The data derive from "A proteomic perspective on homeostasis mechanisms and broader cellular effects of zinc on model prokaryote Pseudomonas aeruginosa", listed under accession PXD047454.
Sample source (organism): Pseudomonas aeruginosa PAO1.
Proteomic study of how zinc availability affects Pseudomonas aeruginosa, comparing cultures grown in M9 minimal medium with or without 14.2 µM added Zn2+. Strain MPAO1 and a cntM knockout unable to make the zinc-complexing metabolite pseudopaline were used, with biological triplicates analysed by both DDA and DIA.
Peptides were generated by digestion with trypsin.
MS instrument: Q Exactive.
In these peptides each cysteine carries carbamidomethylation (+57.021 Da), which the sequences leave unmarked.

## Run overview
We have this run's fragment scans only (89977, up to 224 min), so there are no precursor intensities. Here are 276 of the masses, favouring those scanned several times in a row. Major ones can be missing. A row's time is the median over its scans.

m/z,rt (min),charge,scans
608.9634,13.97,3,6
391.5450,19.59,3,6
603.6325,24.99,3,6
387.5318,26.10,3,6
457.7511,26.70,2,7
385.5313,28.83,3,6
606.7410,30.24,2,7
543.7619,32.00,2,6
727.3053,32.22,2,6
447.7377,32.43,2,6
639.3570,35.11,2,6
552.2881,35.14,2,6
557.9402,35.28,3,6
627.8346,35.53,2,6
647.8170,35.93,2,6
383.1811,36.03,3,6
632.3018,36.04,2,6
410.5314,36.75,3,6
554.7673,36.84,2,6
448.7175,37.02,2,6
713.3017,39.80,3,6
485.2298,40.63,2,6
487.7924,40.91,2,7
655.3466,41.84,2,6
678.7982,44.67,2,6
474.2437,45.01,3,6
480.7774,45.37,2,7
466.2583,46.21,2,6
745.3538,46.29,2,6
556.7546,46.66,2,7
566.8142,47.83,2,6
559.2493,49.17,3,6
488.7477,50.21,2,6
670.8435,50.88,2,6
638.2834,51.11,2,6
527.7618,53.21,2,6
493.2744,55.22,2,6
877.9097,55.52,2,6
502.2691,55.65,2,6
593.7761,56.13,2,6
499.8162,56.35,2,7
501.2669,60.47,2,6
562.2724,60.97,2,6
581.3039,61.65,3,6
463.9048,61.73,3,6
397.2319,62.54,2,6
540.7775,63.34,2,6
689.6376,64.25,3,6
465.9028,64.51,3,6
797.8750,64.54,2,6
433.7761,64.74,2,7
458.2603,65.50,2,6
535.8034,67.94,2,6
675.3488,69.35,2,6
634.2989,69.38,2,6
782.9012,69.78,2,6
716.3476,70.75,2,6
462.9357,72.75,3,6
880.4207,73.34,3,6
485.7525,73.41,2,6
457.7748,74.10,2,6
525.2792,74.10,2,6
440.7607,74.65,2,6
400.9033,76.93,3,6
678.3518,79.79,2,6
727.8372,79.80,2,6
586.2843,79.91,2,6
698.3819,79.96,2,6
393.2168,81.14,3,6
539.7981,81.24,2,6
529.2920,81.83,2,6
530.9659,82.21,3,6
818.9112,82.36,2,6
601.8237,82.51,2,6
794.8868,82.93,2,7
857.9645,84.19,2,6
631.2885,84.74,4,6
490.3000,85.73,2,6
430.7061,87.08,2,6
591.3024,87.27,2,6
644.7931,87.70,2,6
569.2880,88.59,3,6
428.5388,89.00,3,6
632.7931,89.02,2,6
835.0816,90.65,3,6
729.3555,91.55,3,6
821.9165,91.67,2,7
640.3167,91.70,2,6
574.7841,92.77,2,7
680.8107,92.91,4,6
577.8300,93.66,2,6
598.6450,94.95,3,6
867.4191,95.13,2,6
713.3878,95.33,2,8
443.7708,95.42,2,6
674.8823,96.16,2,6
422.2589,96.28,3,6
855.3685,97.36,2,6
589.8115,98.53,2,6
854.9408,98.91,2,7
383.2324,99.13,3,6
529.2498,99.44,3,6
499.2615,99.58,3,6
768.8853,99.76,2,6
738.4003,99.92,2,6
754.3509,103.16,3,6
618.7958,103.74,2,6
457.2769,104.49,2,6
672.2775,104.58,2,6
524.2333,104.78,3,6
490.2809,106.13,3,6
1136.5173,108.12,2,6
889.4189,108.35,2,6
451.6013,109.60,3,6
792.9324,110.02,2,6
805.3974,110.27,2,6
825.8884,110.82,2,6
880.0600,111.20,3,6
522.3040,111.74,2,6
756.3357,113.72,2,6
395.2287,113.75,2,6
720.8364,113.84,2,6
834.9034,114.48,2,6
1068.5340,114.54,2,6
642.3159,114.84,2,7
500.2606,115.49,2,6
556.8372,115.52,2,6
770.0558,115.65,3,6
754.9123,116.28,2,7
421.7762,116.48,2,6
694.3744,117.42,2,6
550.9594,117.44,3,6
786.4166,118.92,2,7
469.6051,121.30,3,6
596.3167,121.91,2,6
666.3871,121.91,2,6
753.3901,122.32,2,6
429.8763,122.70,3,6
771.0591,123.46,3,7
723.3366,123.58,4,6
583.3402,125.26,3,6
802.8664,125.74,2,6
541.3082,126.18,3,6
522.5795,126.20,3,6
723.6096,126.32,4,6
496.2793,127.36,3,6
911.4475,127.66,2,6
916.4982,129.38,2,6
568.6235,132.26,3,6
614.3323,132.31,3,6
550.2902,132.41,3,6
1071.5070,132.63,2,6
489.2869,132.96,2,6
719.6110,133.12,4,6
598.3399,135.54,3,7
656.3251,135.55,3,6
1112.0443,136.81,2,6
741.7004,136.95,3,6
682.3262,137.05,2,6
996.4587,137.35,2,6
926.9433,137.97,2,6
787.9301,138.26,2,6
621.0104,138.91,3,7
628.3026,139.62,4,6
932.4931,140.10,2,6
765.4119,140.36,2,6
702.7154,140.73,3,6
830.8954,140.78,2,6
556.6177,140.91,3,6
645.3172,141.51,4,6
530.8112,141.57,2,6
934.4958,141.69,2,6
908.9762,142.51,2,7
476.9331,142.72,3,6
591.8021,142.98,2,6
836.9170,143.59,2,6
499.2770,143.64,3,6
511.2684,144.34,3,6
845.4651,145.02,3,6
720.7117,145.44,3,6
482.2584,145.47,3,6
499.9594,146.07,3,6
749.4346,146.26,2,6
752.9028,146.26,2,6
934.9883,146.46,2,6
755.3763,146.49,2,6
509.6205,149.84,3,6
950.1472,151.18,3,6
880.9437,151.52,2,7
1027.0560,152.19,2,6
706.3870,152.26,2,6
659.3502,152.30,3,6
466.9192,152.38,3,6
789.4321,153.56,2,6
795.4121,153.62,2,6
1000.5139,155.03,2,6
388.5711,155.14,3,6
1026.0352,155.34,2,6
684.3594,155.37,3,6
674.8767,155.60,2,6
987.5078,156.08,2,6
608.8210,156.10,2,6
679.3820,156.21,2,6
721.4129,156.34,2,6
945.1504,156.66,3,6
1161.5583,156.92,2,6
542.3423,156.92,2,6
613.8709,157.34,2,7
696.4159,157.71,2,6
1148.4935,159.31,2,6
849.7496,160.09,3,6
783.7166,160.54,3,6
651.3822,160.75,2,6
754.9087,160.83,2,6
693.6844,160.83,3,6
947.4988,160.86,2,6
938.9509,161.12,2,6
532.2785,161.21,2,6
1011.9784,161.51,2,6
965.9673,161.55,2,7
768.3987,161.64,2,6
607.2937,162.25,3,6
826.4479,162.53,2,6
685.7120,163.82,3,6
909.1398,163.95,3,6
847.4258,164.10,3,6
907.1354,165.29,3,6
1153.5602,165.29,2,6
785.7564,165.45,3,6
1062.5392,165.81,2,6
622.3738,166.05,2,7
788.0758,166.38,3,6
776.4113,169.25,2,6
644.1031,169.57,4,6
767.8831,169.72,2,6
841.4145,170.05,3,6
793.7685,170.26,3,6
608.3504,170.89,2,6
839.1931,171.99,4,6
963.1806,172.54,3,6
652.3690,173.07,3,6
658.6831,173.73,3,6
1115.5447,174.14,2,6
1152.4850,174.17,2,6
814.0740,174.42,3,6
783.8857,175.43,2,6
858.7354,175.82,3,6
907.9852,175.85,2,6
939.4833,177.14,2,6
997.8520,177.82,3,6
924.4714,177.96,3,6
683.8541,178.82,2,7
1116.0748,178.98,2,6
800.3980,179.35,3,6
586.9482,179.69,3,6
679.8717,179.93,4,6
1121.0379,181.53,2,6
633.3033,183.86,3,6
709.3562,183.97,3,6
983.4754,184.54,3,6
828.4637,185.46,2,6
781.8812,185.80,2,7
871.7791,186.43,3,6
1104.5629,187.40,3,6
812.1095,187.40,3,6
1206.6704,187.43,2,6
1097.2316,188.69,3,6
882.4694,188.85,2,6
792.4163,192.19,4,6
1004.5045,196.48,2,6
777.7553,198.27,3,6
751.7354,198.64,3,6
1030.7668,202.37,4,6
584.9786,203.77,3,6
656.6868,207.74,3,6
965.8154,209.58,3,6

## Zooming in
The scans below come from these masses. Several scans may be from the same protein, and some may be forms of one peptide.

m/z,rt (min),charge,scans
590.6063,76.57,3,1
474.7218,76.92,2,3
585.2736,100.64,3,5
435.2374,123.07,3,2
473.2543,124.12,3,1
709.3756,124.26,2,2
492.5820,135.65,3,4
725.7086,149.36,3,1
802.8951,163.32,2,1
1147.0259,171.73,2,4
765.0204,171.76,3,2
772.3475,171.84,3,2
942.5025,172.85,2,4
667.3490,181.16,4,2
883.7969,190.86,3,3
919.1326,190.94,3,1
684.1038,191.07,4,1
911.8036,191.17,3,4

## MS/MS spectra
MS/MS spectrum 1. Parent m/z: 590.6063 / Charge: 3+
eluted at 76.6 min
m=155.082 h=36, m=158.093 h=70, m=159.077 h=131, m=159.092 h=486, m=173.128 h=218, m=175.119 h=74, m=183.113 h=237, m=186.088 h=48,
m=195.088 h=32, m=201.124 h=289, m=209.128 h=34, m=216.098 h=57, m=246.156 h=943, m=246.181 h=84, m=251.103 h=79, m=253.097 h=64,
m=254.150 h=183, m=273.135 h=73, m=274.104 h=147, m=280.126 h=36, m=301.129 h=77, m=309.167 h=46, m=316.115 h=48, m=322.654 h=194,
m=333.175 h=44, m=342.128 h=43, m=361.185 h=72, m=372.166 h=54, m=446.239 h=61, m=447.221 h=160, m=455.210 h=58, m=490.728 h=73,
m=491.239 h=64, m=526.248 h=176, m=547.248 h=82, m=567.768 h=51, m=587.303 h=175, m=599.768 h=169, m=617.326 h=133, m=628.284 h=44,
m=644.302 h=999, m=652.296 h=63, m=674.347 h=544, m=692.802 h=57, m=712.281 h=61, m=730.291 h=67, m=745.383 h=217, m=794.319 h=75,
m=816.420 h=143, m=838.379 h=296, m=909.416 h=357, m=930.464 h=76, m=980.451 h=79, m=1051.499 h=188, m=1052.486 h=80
Annotated peaks: 155.082 -> int(PG); 158.093 -> y1-NH3; 159.077 -> int(SA); 159.092 -> imm. W; 173.128 -> a2; 175.119 -> y1; 183.113 -> b2-H2O; 186.088 -> int(AN); 195.088 -> int(GH); 201.124 -> b2; 246.156 -> y2; 254.150 -> b3-H2O; 273.135 -> int(NW-CO); 301.129 -> int(NW); 316.115 -> int(EDA); 322.654 -> y6++; 361.185 -> y3; 372.166 -> int(ANW); 455.210 -> y9++; 490.728 -> y10++; 526.248 -> y11++; 547.248 -> y5; 567.768 -> y12-CH4SO++; 599.768 -> y12++; 644.302 -> y6; 692.802 -> y13++; 838.379 -> y8; 909.416 -> y9; 980.451 -> y10; 1051.499 -> y11
Best candidate: LSANWM(+15.99)AAAGHPGEDAR
P(correct): 0.99
Could also be: nothing close
Source protein: Phosphoribosylformylglycinamidine synthase (purL, Q9HXN2)

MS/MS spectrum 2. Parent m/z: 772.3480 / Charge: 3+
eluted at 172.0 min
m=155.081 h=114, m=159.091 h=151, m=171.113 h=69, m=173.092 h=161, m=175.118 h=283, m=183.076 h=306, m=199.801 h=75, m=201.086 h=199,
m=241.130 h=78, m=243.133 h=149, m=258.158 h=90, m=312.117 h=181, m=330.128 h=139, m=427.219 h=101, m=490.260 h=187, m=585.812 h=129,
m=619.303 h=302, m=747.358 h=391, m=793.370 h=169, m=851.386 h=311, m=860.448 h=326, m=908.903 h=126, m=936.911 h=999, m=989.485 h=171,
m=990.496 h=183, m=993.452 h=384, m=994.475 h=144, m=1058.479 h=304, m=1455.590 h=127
Annotated peaks: 171.113 -> int(LG); 173.092 -> a2; 175.118 -> y1; 183.076 -> b2-H2O; 201.086 -> b2; 243.133 -> int(EL); 312.117 -> b3-H2O; 330.128 -> b3; 490.260 -> y4; 619.303 -> y5; 747.358 -> y6; 793.370 -> y14++; 860.448 -> y7; 936.911 -> y17++; 989.485 -> y8; 990.496 -> y8 M+1; 993.452 -> y18++; 1455.590 -> b14
Best candidate: EAELGDDFDAAGLELQESVER, carrying a sodium ion in place of a proton (+21.982 Da) at an undetermined site
P(correct): 0.90
Could also be: nothing close
Source protein: Phosphoribosylformylglycinamidine synthase (purL, Q9HXN2)

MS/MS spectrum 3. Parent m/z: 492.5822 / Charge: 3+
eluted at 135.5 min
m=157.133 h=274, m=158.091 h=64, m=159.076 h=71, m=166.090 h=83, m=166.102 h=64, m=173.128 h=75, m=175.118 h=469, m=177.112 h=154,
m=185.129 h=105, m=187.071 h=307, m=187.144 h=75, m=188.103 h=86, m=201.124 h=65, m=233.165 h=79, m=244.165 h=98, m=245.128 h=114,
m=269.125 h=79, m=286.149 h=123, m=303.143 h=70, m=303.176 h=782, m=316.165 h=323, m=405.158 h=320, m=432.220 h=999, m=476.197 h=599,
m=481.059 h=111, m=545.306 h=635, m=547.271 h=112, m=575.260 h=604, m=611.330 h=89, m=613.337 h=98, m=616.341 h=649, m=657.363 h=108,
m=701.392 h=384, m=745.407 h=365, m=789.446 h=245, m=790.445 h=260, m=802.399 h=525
Annotated peaks: 157.133 -> int(AI-CO); 158.091 -> y1-NH3; 159.076 -> int(GE-CO); 175.118 -> y1; 185.129 -> int(AI); 187.071 -> int(GE); 245.128 -> int(PF); 286.149 -> y2-NH3; 303.176 -> y2; 316.165 -> int(PFA); 405.158 -> b3; 432.220 -> y3; 476.197 -> b4; 545.306 -> y4; 547.271 -> a5; 575.260 -> b5; 616.341 -> y5; 802.399 -> y7
Best candidate: CPFAVVGEAIEQR
P(correct): 0.99
Could also be: nothing close
Source protein: Phosphoribosylformylglycinamidine synthase (purL, Q9HXN2)

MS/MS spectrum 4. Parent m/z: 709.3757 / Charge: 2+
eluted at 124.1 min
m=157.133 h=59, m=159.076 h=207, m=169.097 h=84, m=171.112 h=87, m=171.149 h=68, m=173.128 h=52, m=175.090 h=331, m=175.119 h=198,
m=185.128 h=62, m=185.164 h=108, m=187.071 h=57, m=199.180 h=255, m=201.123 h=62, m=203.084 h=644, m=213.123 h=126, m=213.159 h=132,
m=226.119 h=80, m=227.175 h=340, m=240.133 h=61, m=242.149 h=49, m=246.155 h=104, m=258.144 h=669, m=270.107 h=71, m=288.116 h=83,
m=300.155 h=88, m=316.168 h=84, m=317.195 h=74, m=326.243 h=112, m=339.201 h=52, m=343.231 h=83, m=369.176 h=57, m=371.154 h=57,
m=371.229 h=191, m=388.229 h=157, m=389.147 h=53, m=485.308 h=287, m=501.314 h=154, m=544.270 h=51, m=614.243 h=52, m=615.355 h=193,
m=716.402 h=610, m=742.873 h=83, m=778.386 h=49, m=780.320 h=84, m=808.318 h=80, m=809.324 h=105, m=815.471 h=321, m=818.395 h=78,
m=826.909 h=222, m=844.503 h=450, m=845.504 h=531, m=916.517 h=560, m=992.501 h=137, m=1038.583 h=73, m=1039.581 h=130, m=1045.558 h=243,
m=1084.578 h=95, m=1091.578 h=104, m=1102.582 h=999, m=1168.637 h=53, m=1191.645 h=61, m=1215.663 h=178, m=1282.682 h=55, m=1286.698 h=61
Annotated peaks: 157.133 -> int(AI-CO); 159.076 -> int(GE-CO); 171.112 -> int(IG); 173.128 -> int(TV-CO); 175.090 -> a2; 175.119 -> y1; 185.128 -> int(AI); 187.071 -> int(GE); 201.123 -> int(TV); 203.084 -> b2; 242.149 -> int(AIG); 246.155 -> y2; 270.107 -> int(GET-H2O); 288.116 -> int(GET); 300.155 -> int(IGE); 316.168 -> b3; 317.195 -> y3; 388.229 -> y4; 501.314 -> y5; 615.355 -> y6; 716.402 -> y7; 815.471 -> y8; 916.517 -> y9; 1045.558 -> y10; 1084.578 -> y11-H2O; 1102.582 -> y11; 1215.663 -> y12; 1286.698 -> y13
Best candidate: MAIGETVTNLAAAR
P(correct): 0.99
Could also be: nothing close
Source protein: Phosphoribosylformylglycinamidine synthase (purL, Q9HXN2)

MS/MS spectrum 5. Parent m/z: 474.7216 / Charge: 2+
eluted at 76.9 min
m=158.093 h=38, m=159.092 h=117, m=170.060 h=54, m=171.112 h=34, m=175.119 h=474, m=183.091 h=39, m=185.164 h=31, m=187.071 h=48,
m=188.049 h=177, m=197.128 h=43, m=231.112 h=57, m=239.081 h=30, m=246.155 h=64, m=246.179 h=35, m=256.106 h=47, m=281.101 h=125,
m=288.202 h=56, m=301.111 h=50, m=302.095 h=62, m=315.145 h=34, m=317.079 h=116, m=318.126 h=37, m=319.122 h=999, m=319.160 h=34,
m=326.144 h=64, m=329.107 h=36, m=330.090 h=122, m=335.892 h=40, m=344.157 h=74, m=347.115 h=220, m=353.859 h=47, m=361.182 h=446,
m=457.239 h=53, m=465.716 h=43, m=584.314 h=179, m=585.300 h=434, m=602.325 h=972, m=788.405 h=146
Annotated peaks: 158.093 -> y1-NH3; 159.092 -> imm. W; 171.112 -> int(LG); 175.119 -> y1; 187.071 -> int(GE); 315.145 -> int(WQ); 319.122 -> a2; 329.107 -> b2-H2O; 344.157 -> y3-NH3; 347.115 -> b2; 361.182 -> y3; 457.239 -> y4-NH3; 465.716 -> prec-H2O++; 584.314 -> y5-H2O; 585.300 -> y5-NH3; 602.325 -> y5; 788.405 -> y6
Best candidate: CWQLGER
P(correct): 0.98
Could also be: nothing close
Source protein: Phosphoribosylformylglycinamidine synthase (purL, Q9HXN2)

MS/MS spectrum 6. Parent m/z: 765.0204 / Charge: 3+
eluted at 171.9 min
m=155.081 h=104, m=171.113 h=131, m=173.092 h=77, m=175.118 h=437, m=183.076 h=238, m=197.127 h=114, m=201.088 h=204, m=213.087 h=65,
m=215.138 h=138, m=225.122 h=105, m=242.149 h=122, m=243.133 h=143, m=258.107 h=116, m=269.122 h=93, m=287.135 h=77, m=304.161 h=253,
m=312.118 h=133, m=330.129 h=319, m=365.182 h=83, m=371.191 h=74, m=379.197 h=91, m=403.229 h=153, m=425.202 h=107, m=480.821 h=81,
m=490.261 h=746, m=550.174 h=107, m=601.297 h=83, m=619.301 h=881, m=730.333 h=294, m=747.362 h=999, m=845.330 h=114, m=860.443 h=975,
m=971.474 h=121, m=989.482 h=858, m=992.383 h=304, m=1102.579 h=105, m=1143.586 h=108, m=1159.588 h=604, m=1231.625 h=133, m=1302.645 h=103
Against scan 2, the neutral mass is about 21.98 Da lighter. Recurring here: that scan's b2, b3, y1, y4, y5, y6, y7 and y8.
Annotated peaks: 171.113 -> int(LG); 173.092 -> a2; 175.118 -> y1; 183.076 -> b2-H2O; 201.088 -> b2; 215.138 -> int(EL-CO); 225.122 -> int(EL-H2O); 242.149 -> int(LQ); 243.133 -> int(EL); 258.107 -> int(QE); 287.135 -> y2-NH3; 304.161 -> y2; 312.118 -> b3-H2O; 330.129 -> b3; 365.182 -> y6-H2O++; 371.191 -> int(ELQ); 403.229 -> y3; 425.202 -> b4-H2O; 490.261 -> y4; 601.297 -> y5-H2O; 619.301 -> y5; 730.333 -> y6-NH3; 747.362 -> y6; 860.443 -> y7; 971.474 -> y8-H2O; 989.482 -> y8; 992.383 -> b9; 1102.579 -> y9; 1159.588 -> y10
Best candidate: EAELGDDFDAAGLELQESVER
P(correct): 0.99
Could also be: nothing close
Source protein: Phosphoribosylformylglycinamidine synthase (purL, Q9HXN2)

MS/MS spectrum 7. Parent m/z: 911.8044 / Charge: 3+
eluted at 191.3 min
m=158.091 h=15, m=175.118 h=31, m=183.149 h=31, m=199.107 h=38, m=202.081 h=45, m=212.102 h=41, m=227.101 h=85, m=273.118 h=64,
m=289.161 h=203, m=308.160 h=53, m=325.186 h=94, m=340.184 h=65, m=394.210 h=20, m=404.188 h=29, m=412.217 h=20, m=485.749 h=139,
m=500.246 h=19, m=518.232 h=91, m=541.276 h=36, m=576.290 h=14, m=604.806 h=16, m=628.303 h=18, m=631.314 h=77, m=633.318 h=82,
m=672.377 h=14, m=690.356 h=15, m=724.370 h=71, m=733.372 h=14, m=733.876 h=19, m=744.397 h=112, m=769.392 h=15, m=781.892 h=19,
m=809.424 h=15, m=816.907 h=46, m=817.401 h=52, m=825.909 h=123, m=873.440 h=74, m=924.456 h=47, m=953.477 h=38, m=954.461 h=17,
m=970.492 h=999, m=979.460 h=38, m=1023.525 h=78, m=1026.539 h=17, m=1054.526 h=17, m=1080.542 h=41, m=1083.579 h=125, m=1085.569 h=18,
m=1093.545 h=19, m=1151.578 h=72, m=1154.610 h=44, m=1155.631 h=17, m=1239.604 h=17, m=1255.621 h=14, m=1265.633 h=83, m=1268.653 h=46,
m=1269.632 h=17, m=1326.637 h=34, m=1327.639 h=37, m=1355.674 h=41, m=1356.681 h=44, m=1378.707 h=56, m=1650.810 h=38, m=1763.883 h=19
Annotated peaks: 158.091 -> y1-NH3; 175.118 -> y1; 199.107 -> int(PE-CO); 202.081 -> int(SN); 212.102 -> b2; 227.101 -> int(PE); 273.118 -> int(SNA); 289.161 -> y3; 308.160 -> b3-NH3; 325.186 -> b3; 340.184 -> int(LPE); 394.210 -> b4-H2O; 404.188 -> y4; 412.217 -> b4; 485.749 -> y9++; 518.232 -> y5; 541.276 -> b5-H2O; 576.290 -> b11++; 604.806 -> b12++; 631.314 -> y6; 633.318 -> b13++; 672.377 -> b6; 724.370 -> b15-H2O++; 733.372 -> b15++; 733.876 -> b15++ M+1; 744.397 -> y7; 809.424 -> b7; 816.907 -> b17-H2O++; 817.401 -> b17-NH3++; 825.909 -> b17++; 873.440 -> y8; 924.456 -> b8; 953.477 -> y9-NH3; 954.461 -> y20-NH3++; 970.492 -> y9; 1023.525 -> b9; 1080.542 -> b10; 1083.579 -> y10; 1151.578 -> b11; 1154.610 -> y11; 1265.633 -> b13; 1268.653 -> y12; 1355.674 -> y13; 1356.681 -> y13 M+1; 1378.707 -> b14; 1650.810 -> b17; 1763.883 -> b18
Best candidate: NPISFIHDVGAGGLSNALPELINDGGR
P(correct): 0.99
Could also be: nothing close
Source protein: Phosphoribosylformylglycinamidine synthase (purL, Q9HXN2)

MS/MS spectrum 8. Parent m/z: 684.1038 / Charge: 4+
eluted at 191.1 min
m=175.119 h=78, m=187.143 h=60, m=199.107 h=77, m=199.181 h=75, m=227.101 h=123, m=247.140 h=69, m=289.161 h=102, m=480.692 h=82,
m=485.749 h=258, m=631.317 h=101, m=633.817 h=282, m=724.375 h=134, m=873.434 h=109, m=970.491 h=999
Same neutral mass as scan 7, at another charge and at about the same time. Recurring here: scan 7's y1, y3, y6, y8, y9 and y9++.
Annotated peaks: 175.119 -> y1; 199.107 -> int(PE-CO); 227.101 -> int(PE); 289.161 -> y3; 485.749 -> y9++; 631.317 -> y6; 724.375 -> b15-H2O++; 873.434 -> y8; 970.491 -> y9
Best candidate: NPISFIHDVGAGGLSNALPELINDGGR
P(correct): 0.60
Could also be: something unlisted (prob. 0.40)
Source protein: Phosphoribosylformylglycinamidine synthase (purL, Q9HXN2), if the peptide is right

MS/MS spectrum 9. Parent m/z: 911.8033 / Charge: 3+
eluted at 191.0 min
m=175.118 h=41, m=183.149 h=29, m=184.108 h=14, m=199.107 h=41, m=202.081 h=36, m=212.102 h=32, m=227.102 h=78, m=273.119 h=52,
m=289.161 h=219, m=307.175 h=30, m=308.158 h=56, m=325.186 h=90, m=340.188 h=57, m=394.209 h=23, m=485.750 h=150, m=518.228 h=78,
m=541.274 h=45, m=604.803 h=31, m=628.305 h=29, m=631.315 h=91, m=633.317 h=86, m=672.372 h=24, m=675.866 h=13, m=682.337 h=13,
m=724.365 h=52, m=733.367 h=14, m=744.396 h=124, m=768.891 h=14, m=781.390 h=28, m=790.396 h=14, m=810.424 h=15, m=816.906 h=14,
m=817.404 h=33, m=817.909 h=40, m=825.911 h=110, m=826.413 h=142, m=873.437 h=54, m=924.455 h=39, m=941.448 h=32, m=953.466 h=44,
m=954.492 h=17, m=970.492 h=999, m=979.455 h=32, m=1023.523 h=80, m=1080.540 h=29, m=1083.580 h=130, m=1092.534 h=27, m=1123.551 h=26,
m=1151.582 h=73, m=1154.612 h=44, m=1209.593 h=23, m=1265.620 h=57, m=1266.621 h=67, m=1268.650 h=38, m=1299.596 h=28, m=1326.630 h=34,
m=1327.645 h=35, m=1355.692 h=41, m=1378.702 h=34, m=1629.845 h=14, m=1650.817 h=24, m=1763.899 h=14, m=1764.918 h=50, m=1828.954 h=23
The same precursor as scan 7 and at about the same time. The peaks in common include that scan's y7, y8, y9, y9++, y10, y11, y12 and y13.
Annotated peaks: 175.118 -> y1; 184.108 -> a2; 199.107 -> int(PE-CO); 202.081 -> int(SN); 212.102 -> b2; 227.102 -> int(PE); 273.119 -> int(SNA); 289.161 -> y3; 307.175 -> b3-H2O; 308.158 -> b3-NH3; 325.186 -> b3; 340.188 -> int(LPE); 394.209 -> b4-H2O; 485.750 -> y9++; 518.228 -> y5; 541.274 -> b5-H2O; 604.803 -> b12++; 631.315 -> y6; 633.317 -> b13++; 672.372 -> b6; 682.337 -> int(PELIND); 724.365 -> b15-H2O++; 733.367 -> b15++; 744.396 -> y7; 781.390 -> b16-H2O++; 790.396 -> b16++; 816.906 -> b17-H2O++; 817.404 -> b17-NH3++; 817.909 -> b17-NH3++ M+1; 825.911 -> b17++; 826.413 -> b17++ M+1; 873.437 -> y8; 924.455 -> b8; 953.466 -> y9-NH3; 970.492 -> y9; 1023.523 -> b9; 1080.540 -> b10; 1083.580 -> y10; 1151.582 -> b11; 1154.612 -> y11; 1265.620 -> b13; 1266.621 -> b13 M+1; 1268.650 -> y12; 1355.692 -> y13; 1378.702 -> b14; 1650.817 -> b17; 1763.899 -> b18
Best candidate: NPISFIHDVGAGGLSNALPELINDGGR
P(correct): 0.99
Could also be: nothing close
Source protein: Phosphoribosylformylglycinamidine synthase (purL, Q9HXN2)

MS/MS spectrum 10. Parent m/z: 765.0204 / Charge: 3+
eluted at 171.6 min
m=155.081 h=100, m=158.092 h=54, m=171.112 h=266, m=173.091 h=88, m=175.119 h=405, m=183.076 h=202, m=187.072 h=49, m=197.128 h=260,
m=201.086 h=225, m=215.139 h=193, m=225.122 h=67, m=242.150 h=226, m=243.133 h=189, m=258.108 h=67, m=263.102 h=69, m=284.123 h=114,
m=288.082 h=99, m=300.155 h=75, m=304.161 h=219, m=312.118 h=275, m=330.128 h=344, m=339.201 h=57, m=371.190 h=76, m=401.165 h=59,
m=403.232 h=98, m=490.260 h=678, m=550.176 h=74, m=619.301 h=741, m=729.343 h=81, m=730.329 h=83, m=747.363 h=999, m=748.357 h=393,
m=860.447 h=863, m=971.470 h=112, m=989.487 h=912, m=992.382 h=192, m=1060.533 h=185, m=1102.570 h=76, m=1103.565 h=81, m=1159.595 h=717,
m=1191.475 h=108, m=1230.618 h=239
The same precursor as scan 6 and at about the same time. The peaks in common include that scan's y3, y4, y5, y6, y7, y8, y9 and y10.
Annotated peaks: 158.092 -> y1-NH3; 171.112 -> int(LG); 173.091 -> a2; 175.119 -> y1; 183.076 -> b2-H2O; 187.072 -> int(DA); 201.086 -> b2; 215.139 -> int(EL-CO); 225.122 -> int(EL-H2O); 242.150 -> int(LQ); 243.133 -> int(EL); 258.108 -> int(QE); 263.102 -> int(DF); 288.082 -> int(GDD); 300.155 -> int(ELG); 304.161 -> y2; 312.118 -> b3-H2O; 330.128 -> b3; 371.190 -> int(ELQ); 401.165 -> int(LGDD); 403.232 -> y3; 490.260 -> y4; 619.301 -> y5; 729.343 -> y6-H2O; 730.329 -> y6-NH3; 747.363 -> y6; 860.447 -> y7; 971.470 -> y8-H2O; 989.487 -> y8; 992.382 -> b9; 1102.570 -> y9; 1103.565 -> y9 M+1; 1159.595 -> y10; 1191.475 -> b12; 1230.618 -> y11
Best candidate: EAELGDDFDAAGLELQESVER
P(correct): 0.99
Could also be: nothing close
Source protein: Phosphoribosylformylglycinamidine synthase (purL, Q9HXN2)

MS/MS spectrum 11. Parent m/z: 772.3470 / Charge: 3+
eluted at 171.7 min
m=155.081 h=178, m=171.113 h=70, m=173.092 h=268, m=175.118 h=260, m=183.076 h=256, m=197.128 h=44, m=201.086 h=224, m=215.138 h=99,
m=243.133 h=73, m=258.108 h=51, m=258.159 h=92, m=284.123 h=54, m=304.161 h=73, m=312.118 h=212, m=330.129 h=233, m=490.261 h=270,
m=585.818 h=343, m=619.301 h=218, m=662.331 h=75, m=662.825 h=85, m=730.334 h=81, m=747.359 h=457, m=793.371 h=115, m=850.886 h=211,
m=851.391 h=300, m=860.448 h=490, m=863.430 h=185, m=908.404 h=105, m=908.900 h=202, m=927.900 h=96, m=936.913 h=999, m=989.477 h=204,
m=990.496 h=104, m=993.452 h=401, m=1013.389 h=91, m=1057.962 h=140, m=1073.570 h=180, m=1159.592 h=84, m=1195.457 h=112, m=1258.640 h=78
The same precursor as scan 2 and at about the same time. Shared peaks include scan 2's y4, y5, y6, y7, y8, y14++, y17++ and y18++.
Annotated peaks: 171.113 -> int(LG); 173.092 -> a2; 175.118 -> y1; 183.076 -> b2-H2O; 201.086 -> b2; 215.138 -> int(EL-CO); 243.133 -> int(EL); 258.108 -> int(QE); 304.161 -> y2; 312.118 -> b3-H2O; 330.129 -> b3; 490.261 -> y4; 619.301 -> y5; 730.334 -> y6-NH3; 747.359 -> y6; 793.371 -> y14++; 850.886 -> y15++; 851.391 -> y15++ M+1; 860.448 -> y7; 908.404 -> y16++; 908.900 -> y16++ M+1; 927.900 -> y17-H2O++; 936.913 -> y17++; 989.477 -> y8; 993.452 -> y18++; 1057.962 -> y19++; 1159.592 -> y10; 1195.457 -> b12-H2O
Best candidate: EAELGDDFDAAGLELQESVER with a sodium ion in place of a proton (+21.982 Da); the site is not settled
P(correct): 0.90
Could also be: nothing close
Source protein: Phosphoribosylformylglycinamidine synthase (purL, Q9HXN2)

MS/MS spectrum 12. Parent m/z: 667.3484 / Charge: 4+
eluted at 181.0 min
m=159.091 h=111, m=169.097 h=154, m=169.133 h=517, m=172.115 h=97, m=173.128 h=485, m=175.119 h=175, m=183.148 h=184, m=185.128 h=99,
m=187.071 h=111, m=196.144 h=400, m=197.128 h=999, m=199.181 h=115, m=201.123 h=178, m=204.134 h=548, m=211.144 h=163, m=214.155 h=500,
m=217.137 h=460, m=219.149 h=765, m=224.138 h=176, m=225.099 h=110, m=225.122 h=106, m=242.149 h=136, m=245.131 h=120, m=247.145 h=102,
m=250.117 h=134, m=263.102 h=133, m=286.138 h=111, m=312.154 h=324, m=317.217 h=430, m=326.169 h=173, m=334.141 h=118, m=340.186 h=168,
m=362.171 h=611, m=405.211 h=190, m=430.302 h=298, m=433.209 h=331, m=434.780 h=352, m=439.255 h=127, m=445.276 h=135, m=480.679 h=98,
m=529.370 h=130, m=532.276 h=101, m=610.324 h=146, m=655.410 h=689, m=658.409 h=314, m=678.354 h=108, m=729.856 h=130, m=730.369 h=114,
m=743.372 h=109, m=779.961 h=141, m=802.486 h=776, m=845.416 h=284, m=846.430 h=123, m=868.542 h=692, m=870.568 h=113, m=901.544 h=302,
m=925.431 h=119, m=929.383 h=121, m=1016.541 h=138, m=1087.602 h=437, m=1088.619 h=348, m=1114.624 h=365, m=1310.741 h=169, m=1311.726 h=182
Annotated peaks: 204.134 -> y2; 214.155 -> a2; 224.138 -> b2-H2O; 225.122 -> b2-NH3; 242.149 -> b2; 286.138 -> int(VAD); 312.154 -> int(PVD); 317.217 -> y3; 326.169 -> b3-NH3; 340.186 -> int(PLE); 430.302 -> y4; 434.780 -> y8++; 439.255 -> int(PLEV); 529.370 -> y5; 610.324 -> b6-H2O; 658.409 -> y6; 868.542 -> y8; 1114.624 -> y10; 1310.741 -> y12
Best candidate: QLTVADSHFDNKPVDMPLEVLLGK
P(correct): 0.90
Could also be: nothing close
Source protein: Phosphoribosylformylglycinamidine synthase (purL, Q9HXN2)

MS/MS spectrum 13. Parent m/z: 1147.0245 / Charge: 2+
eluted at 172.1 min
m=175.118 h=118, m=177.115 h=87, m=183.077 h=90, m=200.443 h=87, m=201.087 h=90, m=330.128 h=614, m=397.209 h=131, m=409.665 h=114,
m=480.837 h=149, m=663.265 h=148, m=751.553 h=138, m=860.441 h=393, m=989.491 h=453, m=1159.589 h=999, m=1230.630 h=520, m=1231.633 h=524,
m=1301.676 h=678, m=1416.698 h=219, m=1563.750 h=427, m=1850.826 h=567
Same neutral mass as scan 6, in a different charge state and at about the same time. The peaks in common include that scan's b2, b3, y1, y7, y8 and y10.
Annotated peaks: 175.118 -> y1; 183.077 -> b2-H2O; 201.087 -> b2; 330.128 -> b3; 860.441 -> y7; 989.491 -> y8; 1159.589 -> y10; 1230.630 -> y11; 1231.633 -> y11 M+1; 1301.676 -> y12; 1416.698 -> y13; 1563.750 -> y14; 1850.826 -> y17
Best candidate: EAELGDDFDAAGLELQESVER
P(correct): 0.99
Could also be: nothing close
Source protein: Phosphoribosylformylglycinamidine synthase (purL, Q9HXN2)

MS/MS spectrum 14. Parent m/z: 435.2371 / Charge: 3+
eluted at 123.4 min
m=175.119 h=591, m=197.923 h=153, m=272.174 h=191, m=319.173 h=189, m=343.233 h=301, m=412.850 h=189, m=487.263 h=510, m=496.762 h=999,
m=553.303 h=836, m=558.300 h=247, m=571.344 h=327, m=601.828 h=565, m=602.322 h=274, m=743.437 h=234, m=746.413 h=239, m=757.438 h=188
Annotated peaks: 175.119 -> y1; 319.173 -> y3; 487.263 -> y5; 496.762 -> y10++; 553.303 -> y11++; 558.300 -> y6; 601.828 -> y12++; 746.413 -> b7
Best candidate: TPLALLDAPASGR, carrying a sodium ion in place of a proton (+21.982 Da) at an undetermined site
P(correct): 0.90
Could also be: nothing close
Source protein: Phosphoribosylformylglycinamidine synthase (purL, Q9HXN2)

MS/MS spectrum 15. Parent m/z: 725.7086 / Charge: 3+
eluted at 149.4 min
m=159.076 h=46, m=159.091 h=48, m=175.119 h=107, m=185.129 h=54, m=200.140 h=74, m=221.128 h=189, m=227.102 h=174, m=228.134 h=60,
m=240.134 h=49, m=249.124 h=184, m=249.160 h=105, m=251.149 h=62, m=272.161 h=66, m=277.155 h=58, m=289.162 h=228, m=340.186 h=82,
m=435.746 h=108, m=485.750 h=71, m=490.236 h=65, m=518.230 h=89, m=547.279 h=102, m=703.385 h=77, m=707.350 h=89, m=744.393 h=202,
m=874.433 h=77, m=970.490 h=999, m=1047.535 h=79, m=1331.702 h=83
Relative to scan 9, the neutral mass is about 558.28 Da lighter. Shared peaks include scan 9's y1, y3, y5, y7, y9 and y9++. Moved by the same mass: scan 9's b13 to 707.350 (b8 here).
Annotated peaks: 175.119 -> y1; 185.129 -> int(AL); 200.140 -> int(IN-CO); 227.102 -> int(PE); 228.134 -> int(IN); 251.149 -> b2; 289.162 -> y3; 340.186 -> int(LPE); 485.750 -> y9++; 518.230 -> y5; 707.350 -> b8; 744.393 -> y7; 970.490 -> y9
Best candidate: IHDVGAGGLSNALPELINDGGR
P(correct): 0.90
Could also be: nothing close
Source protein: Phosphoribosylformylglycinamidine synthase (purL, Q9HXN2)

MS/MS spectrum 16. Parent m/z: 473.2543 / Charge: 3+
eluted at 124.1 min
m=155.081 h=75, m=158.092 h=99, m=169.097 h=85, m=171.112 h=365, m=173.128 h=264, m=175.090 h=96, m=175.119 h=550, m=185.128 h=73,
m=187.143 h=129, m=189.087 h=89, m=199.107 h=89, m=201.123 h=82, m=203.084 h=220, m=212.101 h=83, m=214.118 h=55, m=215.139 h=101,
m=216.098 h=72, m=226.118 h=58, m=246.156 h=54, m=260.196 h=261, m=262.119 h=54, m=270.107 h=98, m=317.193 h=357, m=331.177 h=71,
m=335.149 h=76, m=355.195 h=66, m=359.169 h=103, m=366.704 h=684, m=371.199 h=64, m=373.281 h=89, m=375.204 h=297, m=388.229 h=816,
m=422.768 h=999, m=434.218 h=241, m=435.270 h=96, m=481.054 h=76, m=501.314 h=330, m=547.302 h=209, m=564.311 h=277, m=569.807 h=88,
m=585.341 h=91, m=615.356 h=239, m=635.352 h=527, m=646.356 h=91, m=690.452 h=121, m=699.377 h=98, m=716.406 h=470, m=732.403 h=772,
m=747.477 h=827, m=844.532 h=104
The same neutral mass as scan 4, at another charge and at about the same time. Recurring here: that scan's b2, y1, y2, y3, y4, y5, y6 and y7.
Annotated peaks: 158.092 -> y1-NH3; 175.090 -> a2; 175.119 -> y1; 203.084 -> b2; 214.118 -> int(AAA); 246.156 -> y2; 317.193 -> y3; 371.199 -> y4-NH3; 388.229 -> y4; 501.314 -> y5; 615.356 -> y6; 699.377 -> y7-NH3; 716.406 -> y7
Best candidate: MAIGETVTNLAAAR
P(correct): 0.99
Could also be: nothing close
Source protein: Phosphoribosylformylglycinamidine synthase (purL, Q9HXN2)
Probably mixed in: TPGGFIILK [z=2] - 199.107 -> b2; 260.196 -> y2; 373.281 -> y3; 690.452 -> y6; 747.477 -> y7; 844.532 -> y8

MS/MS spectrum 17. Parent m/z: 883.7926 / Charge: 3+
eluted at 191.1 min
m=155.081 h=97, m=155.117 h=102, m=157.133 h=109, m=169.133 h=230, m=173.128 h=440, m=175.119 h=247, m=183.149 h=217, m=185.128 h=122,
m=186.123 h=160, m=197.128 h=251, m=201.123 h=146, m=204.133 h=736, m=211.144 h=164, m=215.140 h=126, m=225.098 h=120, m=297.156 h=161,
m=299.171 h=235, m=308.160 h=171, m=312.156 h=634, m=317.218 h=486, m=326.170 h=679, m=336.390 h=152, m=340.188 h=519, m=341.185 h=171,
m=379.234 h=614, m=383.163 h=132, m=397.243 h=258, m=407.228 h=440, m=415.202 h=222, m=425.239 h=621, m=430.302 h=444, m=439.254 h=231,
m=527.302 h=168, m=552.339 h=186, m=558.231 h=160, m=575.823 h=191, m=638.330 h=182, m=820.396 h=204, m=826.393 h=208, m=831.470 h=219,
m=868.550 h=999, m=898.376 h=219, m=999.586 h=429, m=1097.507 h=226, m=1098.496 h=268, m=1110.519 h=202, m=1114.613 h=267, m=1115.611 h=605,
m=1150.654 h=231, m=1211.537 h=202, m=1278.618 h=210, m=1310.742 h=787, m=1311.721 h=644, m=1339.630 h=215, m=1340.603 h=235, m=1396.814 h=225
Compared with scan 12, this peptide measures about 17.01 Da lighter. Recurring here: that scan's y2, y3, y4, y8, y10 and y12.
Annotated peaks: 173.128 -> int(TV-CO); 183.149 -> int(PL-CO); 186.123 -> y2-H2O; 197.128 -> a2; 201.123 -> int(TV); 204.133 -> y2; 211.144 -> int(PL); 215.140 -> int(LT); 225.098 -> int(SH); 308.160 -> b3-H2O; 312.156 -> int(PVD); 317.218 -> y3; 326.170 -> b3; 340.188 -> int(PLE); 397.243 -> a4; 407.228 -> b4-H2O; 425.239 -> b4; 430.302 -> y4; 439.254 -> int(PLEV); 552.339 -> int(PLEVL); 868.550 -> y8; 999.586 -> y9; 1097.507 -> b10; 1110.519 -> b20++; 1114.613 -> y10; 1211.537 -> b11; 1310.742 -> y12; 1339.630 -> b12
Best candidate: (-17.03)-QLTVADSHFDNKPVDMPLEVLLGK
P(correct): 0.90
Could also be: nothing close
Source protein: Phosphoribosylformylglycinamidine synthase (purL, Q9HXN2)

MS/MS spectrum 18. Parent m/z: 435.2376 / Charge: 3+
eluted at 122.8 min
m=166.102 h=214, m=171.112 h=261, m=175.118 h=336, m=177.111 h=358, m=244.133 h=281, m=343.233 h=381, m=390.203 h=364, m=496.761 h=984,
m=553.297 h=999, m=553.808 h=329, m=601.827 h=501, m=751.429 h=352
Same precursor as scan 14. Shared peaks include that scan's y1, y10++, y11++ and y12++.
Annotated peaks: 171.112 -> a2; 175.118 -> y1; 244.133 -> y5++; 390.203 -> y4; 496.761 -> y10++; 553.297 -> y11++; 601.827 -> y12++
Best candidate: TPLALLDAPASGR with a sodium ion in place of a proton (+21.982 Da); the site is not settled
P(correct): 0.90
Could also be: nothing close
Source protein: Phosphoribosylformylglycinamidine synthase (purL, Q9HXN2)

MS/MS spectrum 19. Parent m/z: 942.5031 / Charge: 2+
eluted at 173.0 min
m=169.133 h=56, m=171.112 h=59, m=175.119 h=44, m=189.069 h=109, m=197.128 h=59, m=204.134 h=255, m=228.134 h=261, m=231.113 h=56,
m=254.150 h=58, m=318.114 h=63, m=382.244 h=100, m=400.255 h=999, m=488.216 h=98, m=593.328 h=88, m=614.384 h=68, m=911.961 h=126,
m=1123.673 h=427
Annotated peaks: 169.133 -> int(PV-CO); 171.112 -> b2; 189.069 -> int(GM); 197.128 -> int(PV); 204.134 -> y2; 228.134 -> b3; 254.150 -> int(PVG); 318.114 -> int(GME); 382.244 -> y4-H2O; 400.255 -> y4; 488.216 -> b5; 614.384 -> y6; 1123.673 -> y11
Best candidate: AVGMELCPELGITIPVGK
P(correct): 0.90
Could also be: nothing close
Source protein: Phosphoribosylformylglycinamidine synthase (purL, Q9HXN2)

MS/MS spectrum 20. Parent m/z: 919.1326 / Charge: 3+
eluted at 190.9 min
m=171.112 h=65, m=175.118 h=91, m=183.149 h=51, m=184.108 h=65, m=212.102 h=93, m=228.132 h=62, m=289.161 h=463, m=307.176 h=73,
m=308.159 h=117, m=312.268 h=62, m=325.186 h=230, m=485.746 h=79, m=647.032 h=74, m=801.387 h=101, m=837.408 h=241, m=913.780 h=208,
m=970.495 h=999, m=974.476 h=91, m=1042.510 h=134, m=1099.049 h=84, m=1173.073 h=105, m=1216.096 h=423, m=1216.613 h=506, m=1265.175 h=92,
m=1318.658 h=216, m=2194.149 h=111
Annotated peaks: 171.112 -> int(GL); 175.118 -> y1; 184.108 -> a2; 212.102 -> b2; 228.132 -> int(IN); 289.161 -> y3; 307.176 -> b3-H2O; 308.159 -> b3-NH3; 325.186 -> b3; 485.746 -> y9++; 801.387 -> b16++; 970.495 -> y9; 1042.510 -> y21++; 1099.049 -> y22++; 1216.096 -> y24++
Best candidate: NPISFIHDVGAGGLSNALPELINDGGR with a sodium ion in place of a proton (+21.982 Da) (unlocalised)
P(correct): 0.40
Could also be: something unlisted (prob. 0.60)
Source protein: Phosphoribosylformylglycinamidine synthase (purL, Q9HXN2), if the peptide is right

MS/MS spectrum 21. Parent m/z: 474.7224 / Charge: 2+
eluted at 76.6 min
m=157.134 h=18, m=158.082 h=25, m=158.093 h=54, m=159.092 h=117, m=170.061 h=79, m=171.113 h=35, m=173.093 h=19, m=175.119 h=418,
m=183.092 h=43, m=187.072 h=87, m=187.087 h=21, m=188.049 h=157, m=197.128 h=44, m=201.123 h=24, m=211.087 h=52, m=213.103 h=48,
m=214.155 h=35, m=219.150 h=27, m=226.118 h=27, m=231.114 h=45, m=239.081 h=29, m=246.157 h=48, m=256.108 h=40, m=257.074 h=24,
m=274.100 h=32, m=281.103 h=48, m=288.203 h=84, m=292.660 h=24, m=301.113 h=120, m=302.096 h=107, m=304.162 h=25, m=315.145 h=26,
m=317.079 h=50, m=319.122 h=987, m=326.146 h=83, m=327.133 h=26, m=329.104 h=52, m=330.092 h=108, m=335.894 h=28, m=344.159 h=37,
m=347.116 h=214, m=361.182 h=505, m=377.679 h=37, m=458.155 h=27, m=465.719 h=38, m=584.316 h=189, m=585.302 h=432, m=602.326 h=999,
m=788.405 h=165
The same precursor as scan 5 and at about the same time. The peaks in common include that scan's b2, y1, y3, y5 and y6.
Annotated peaks: 158.093 -> y1-NH3; 159.092 -> imm. W; 171.113 -> int(LG); 175.119 -> y1; 187.072 -> int(GE); 292.660 -> y5-H2O++; 304.162 -> y2; 315.145 -> int(WQ); 319.122 -> a2; 329.104 -> b2-H2O; 344.159 -> y3-NH3; 347.116 -> b2; 361.182 -> y3; 465.719 -> prec-H2O++; 584.316 -> y5-H2O; 585.302 -> y5-NH3; 602.326 -> y5; 788.405 -> y6
Best candidate: CWQLGER
P(correct): 0.99
Could also be: nothing close
Source protein: Phosphoribosylformylglycinamidine synthase (purL, Q9HXN2)

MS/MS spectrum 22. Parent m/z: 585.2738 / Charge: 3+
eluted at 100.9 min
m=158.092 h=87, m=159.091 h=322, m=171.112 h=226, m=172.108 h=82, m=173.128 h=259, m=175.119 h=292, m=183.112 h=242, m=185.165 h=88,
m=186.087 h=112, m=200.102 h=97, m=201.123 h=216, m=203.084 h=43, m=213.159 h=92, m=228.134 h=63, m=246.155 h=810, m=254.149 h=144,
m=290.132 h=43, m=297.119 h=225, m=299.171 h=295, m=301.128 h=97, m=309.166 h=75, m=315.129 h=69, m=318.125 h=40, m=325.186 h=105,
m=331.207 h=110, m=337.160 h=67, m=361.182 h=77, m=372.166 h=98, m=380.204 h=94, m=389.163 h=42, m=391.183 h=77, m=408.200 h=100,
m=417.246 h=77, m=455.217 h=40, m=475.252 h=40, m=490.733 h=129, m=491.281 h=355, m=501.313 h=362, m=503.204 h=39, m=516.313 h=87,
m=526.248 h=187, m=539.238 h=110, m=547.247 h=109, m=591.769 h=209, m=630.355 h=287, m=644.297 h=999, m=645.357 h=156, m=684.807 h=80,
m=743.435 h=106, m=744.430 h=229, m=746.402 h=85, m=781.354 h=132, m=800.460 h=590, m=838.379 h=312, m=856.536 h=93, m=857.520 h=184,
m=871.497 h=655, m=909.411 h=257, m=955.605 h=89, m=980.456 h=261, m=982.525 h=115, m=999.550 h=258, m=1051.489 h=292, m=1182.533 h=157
Compared with scan 1, this peptide measures about 16.00 Da lighter. Recurring here: scan 1's y5, y6, y8, y9, y10, y10++, y11 and y11++. Shifted by that mass, divided by the ion's charge: that scan's y12++ to 591.769, y13++ to 684.807.
Annotated peaks: 158.092 -> y1-NH3; 159.091 -> imm. W; 173.128 -> a2; 175.119 -> y1; 183.112 -> b2-H2O; 186.087 -> int(AN); 200.102 -> int(AAG); 201.123 -> b2; 203.084 -> int(MA); 246.155 -> y2; 254.149 -> b3-H2O; 290.132 -> int(WM-CO); 301.128 -> int(NW); 318.125 -> int(WM); 337.160 -> int(AAGH); 361.182 -> y3; 372.166 -> int(ANW); 389.163 -> int(WMA); 391.183 -> y7++; 490.733 -> y10++; 503.204 -> int(ANWM); 526.248 -> y11++; 547.247 -> y5; 591.769 -> y12++; 644.297 -> y6; 684.807 -> y13++; 781.354 -> y7; 838.379 -> y8; 909.411 -> y9; 980.456 -> y10; 1051.489 -> y11; 1182.533 -> y12
Best candidate: LSANWMAAAGHPGEDAR
P(correct): 0.99
Could also be: nothing close
Source protein: Phosphoribosylformylglycinamidine synthase (purL, Q9HXN2)

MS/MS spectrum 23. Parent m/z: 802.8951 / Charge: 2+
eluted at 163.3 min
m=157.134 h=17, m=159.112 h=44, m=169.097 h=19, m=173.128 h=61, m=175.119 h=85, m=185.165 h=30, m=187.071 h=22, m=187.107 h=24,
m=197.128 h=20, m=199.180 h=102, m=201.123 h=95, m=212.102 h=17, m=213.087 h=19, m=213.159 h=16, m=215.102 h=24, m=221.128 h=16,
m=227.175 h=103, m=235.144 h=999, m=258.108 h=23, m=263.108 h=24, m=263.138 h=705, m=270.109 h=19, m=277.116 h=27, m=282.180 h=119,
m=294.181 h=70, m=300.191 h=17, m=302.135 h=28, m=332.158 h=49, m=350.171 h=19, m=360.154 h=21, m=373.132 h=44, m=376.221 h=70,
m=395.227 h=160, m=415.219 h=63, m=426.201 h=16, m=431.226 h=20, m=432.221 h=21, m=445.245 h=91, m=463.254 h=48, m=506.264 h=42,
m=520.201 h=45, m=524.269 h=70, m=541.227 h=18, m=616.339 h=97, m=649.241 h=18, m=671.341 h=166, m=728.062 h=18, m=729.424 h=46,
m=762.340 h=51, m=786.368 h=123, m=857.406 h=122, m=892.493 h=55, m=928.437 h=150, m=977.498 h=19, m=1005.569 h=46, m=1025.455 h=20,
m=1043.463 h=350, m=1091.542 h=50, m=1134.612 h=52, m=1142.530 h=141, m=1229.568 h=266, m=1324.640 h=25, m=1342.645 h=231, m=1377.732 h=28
Annotated peaks: 159.112 -> int(SV-CO); 169.097 -> int(SV-H2O); 173.128 -> int(LS-CO); 185.165 -> int(VL-CO); 187.071 -> int(DA); 187.107 -> int(SV); 201.123 -> int(LS); 213.159 -> int(VL); 215.102 -> int(VD); 235.144 -> a2; 258.108 -> int(DAA); 263.138 -> b2; 277.116 -> int(FE); 282.180 -> int(VLS-H2O); 294.181 -> y2; 300.191 -> int(VLS); 302.135 -> int(SVD); 373.132 -> int(DAAD); 376.221 -> b3; 395.227 -> y3; 415.219 -> int(LSVD); 445.245 -> b4-H2O; 463.254 -> b4; 506.264 -> y4-H2O; 524.269 -> y4; 671.341 -> y5; 786.368 -> y6; 857.406 -> y7; 928.437 -> y8; 1025.455 -> y9-H2O; 1043.463 -> y9; 1142.530 -> y10; 1229.568 -> y11; 1324.640 -> y12-H2O; 1342.645 -> y12
Best candidate: YVLSVDAADFETFK
P(correct): 0.99
Could also be: nothing close
Source protein: Phosphoribosylformylglycinamidine synthase (purL, Q9HXN2)
Probably mixed in: ILVESCTDIDKELYLGAVVDR [z=3] - 175.119 -> y1; 227.175 -> b2; 616.339 -> y6; 729.424 -> y7; 1005.569 -> y9; 1134.612 -> y10; 1377.732 -> y12

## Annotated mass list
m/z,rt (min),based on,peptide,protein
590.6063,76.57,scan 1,LSANWM(+15.99)AAAGHPGEDAR,purL
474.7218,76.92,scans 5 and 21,CWQLGER,purL
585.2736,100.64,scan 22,LSANWMAAAGHPGEDAR,purL
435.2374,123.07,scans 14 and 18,TPLALLDAPASGR with a sodium ion in place of a proton (+21.982 Da); the site is not settled,purL
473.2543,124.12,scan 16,MAIGETVTNLAAAR,purL
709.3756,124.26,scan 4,MAIGETVTNLAAAR,purL
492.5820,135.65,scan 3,CPFAVVGEAIEQR,purL
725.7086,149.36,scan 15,IHDVGAGGLSNALPELINDGGR,purL
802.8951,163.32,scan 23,YVLSVDAADFETFK,purL
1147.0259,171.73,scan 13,EAELGDDFDAAGLELQESVER,purL
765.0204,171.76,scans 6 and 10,EAELGDDFDAAGLELQESVER,purL
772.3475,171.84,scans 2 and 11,"EAELGDDFDAAGLELQESVER and a sodium ion in place of a proton (+21.982 Da), position not fixed by the fragments",purL
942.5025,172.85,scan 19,AVGMELCPELGITIPVGK,purL
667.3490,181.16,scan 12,QLTVADSHFDNKPVDMPLEVLLGK,purL
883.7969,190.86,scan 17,(-17.03)-QLTVADSHFDNKPVDMPLEVLLGK,purL
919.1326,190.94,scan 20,NPISFIHDVGAGGLSNALPELINDGGR + a sodium ion in place of a proton (+21.982 Da) (site open) (only a guess),"purL, if the peptide is right"
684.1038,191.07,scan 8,NPISFIHDVGAGGLSNALPELINDGGR (uncertain),"purL, if the peptide is right"
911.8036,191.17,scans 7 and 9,NPISFIHDVGAGGLSNALPELINDGGR,purL

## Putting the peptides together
- Scans 1, 2, 3, 4, 5, 6, 7, 9, 10, 11, 12, 13, 14, 15, 16, 17, 18, 19, 21, 22 and 23: 11 peptides of Phosphoribosylformylglycinamidine synthase (purL, Q9HXN2). These scans cover residues 486-519, 549-562, 570-606, 617-637, 699-725, 734-750 and 757-774 of its 1298 residues. Scans 8 and 20 may belong here too.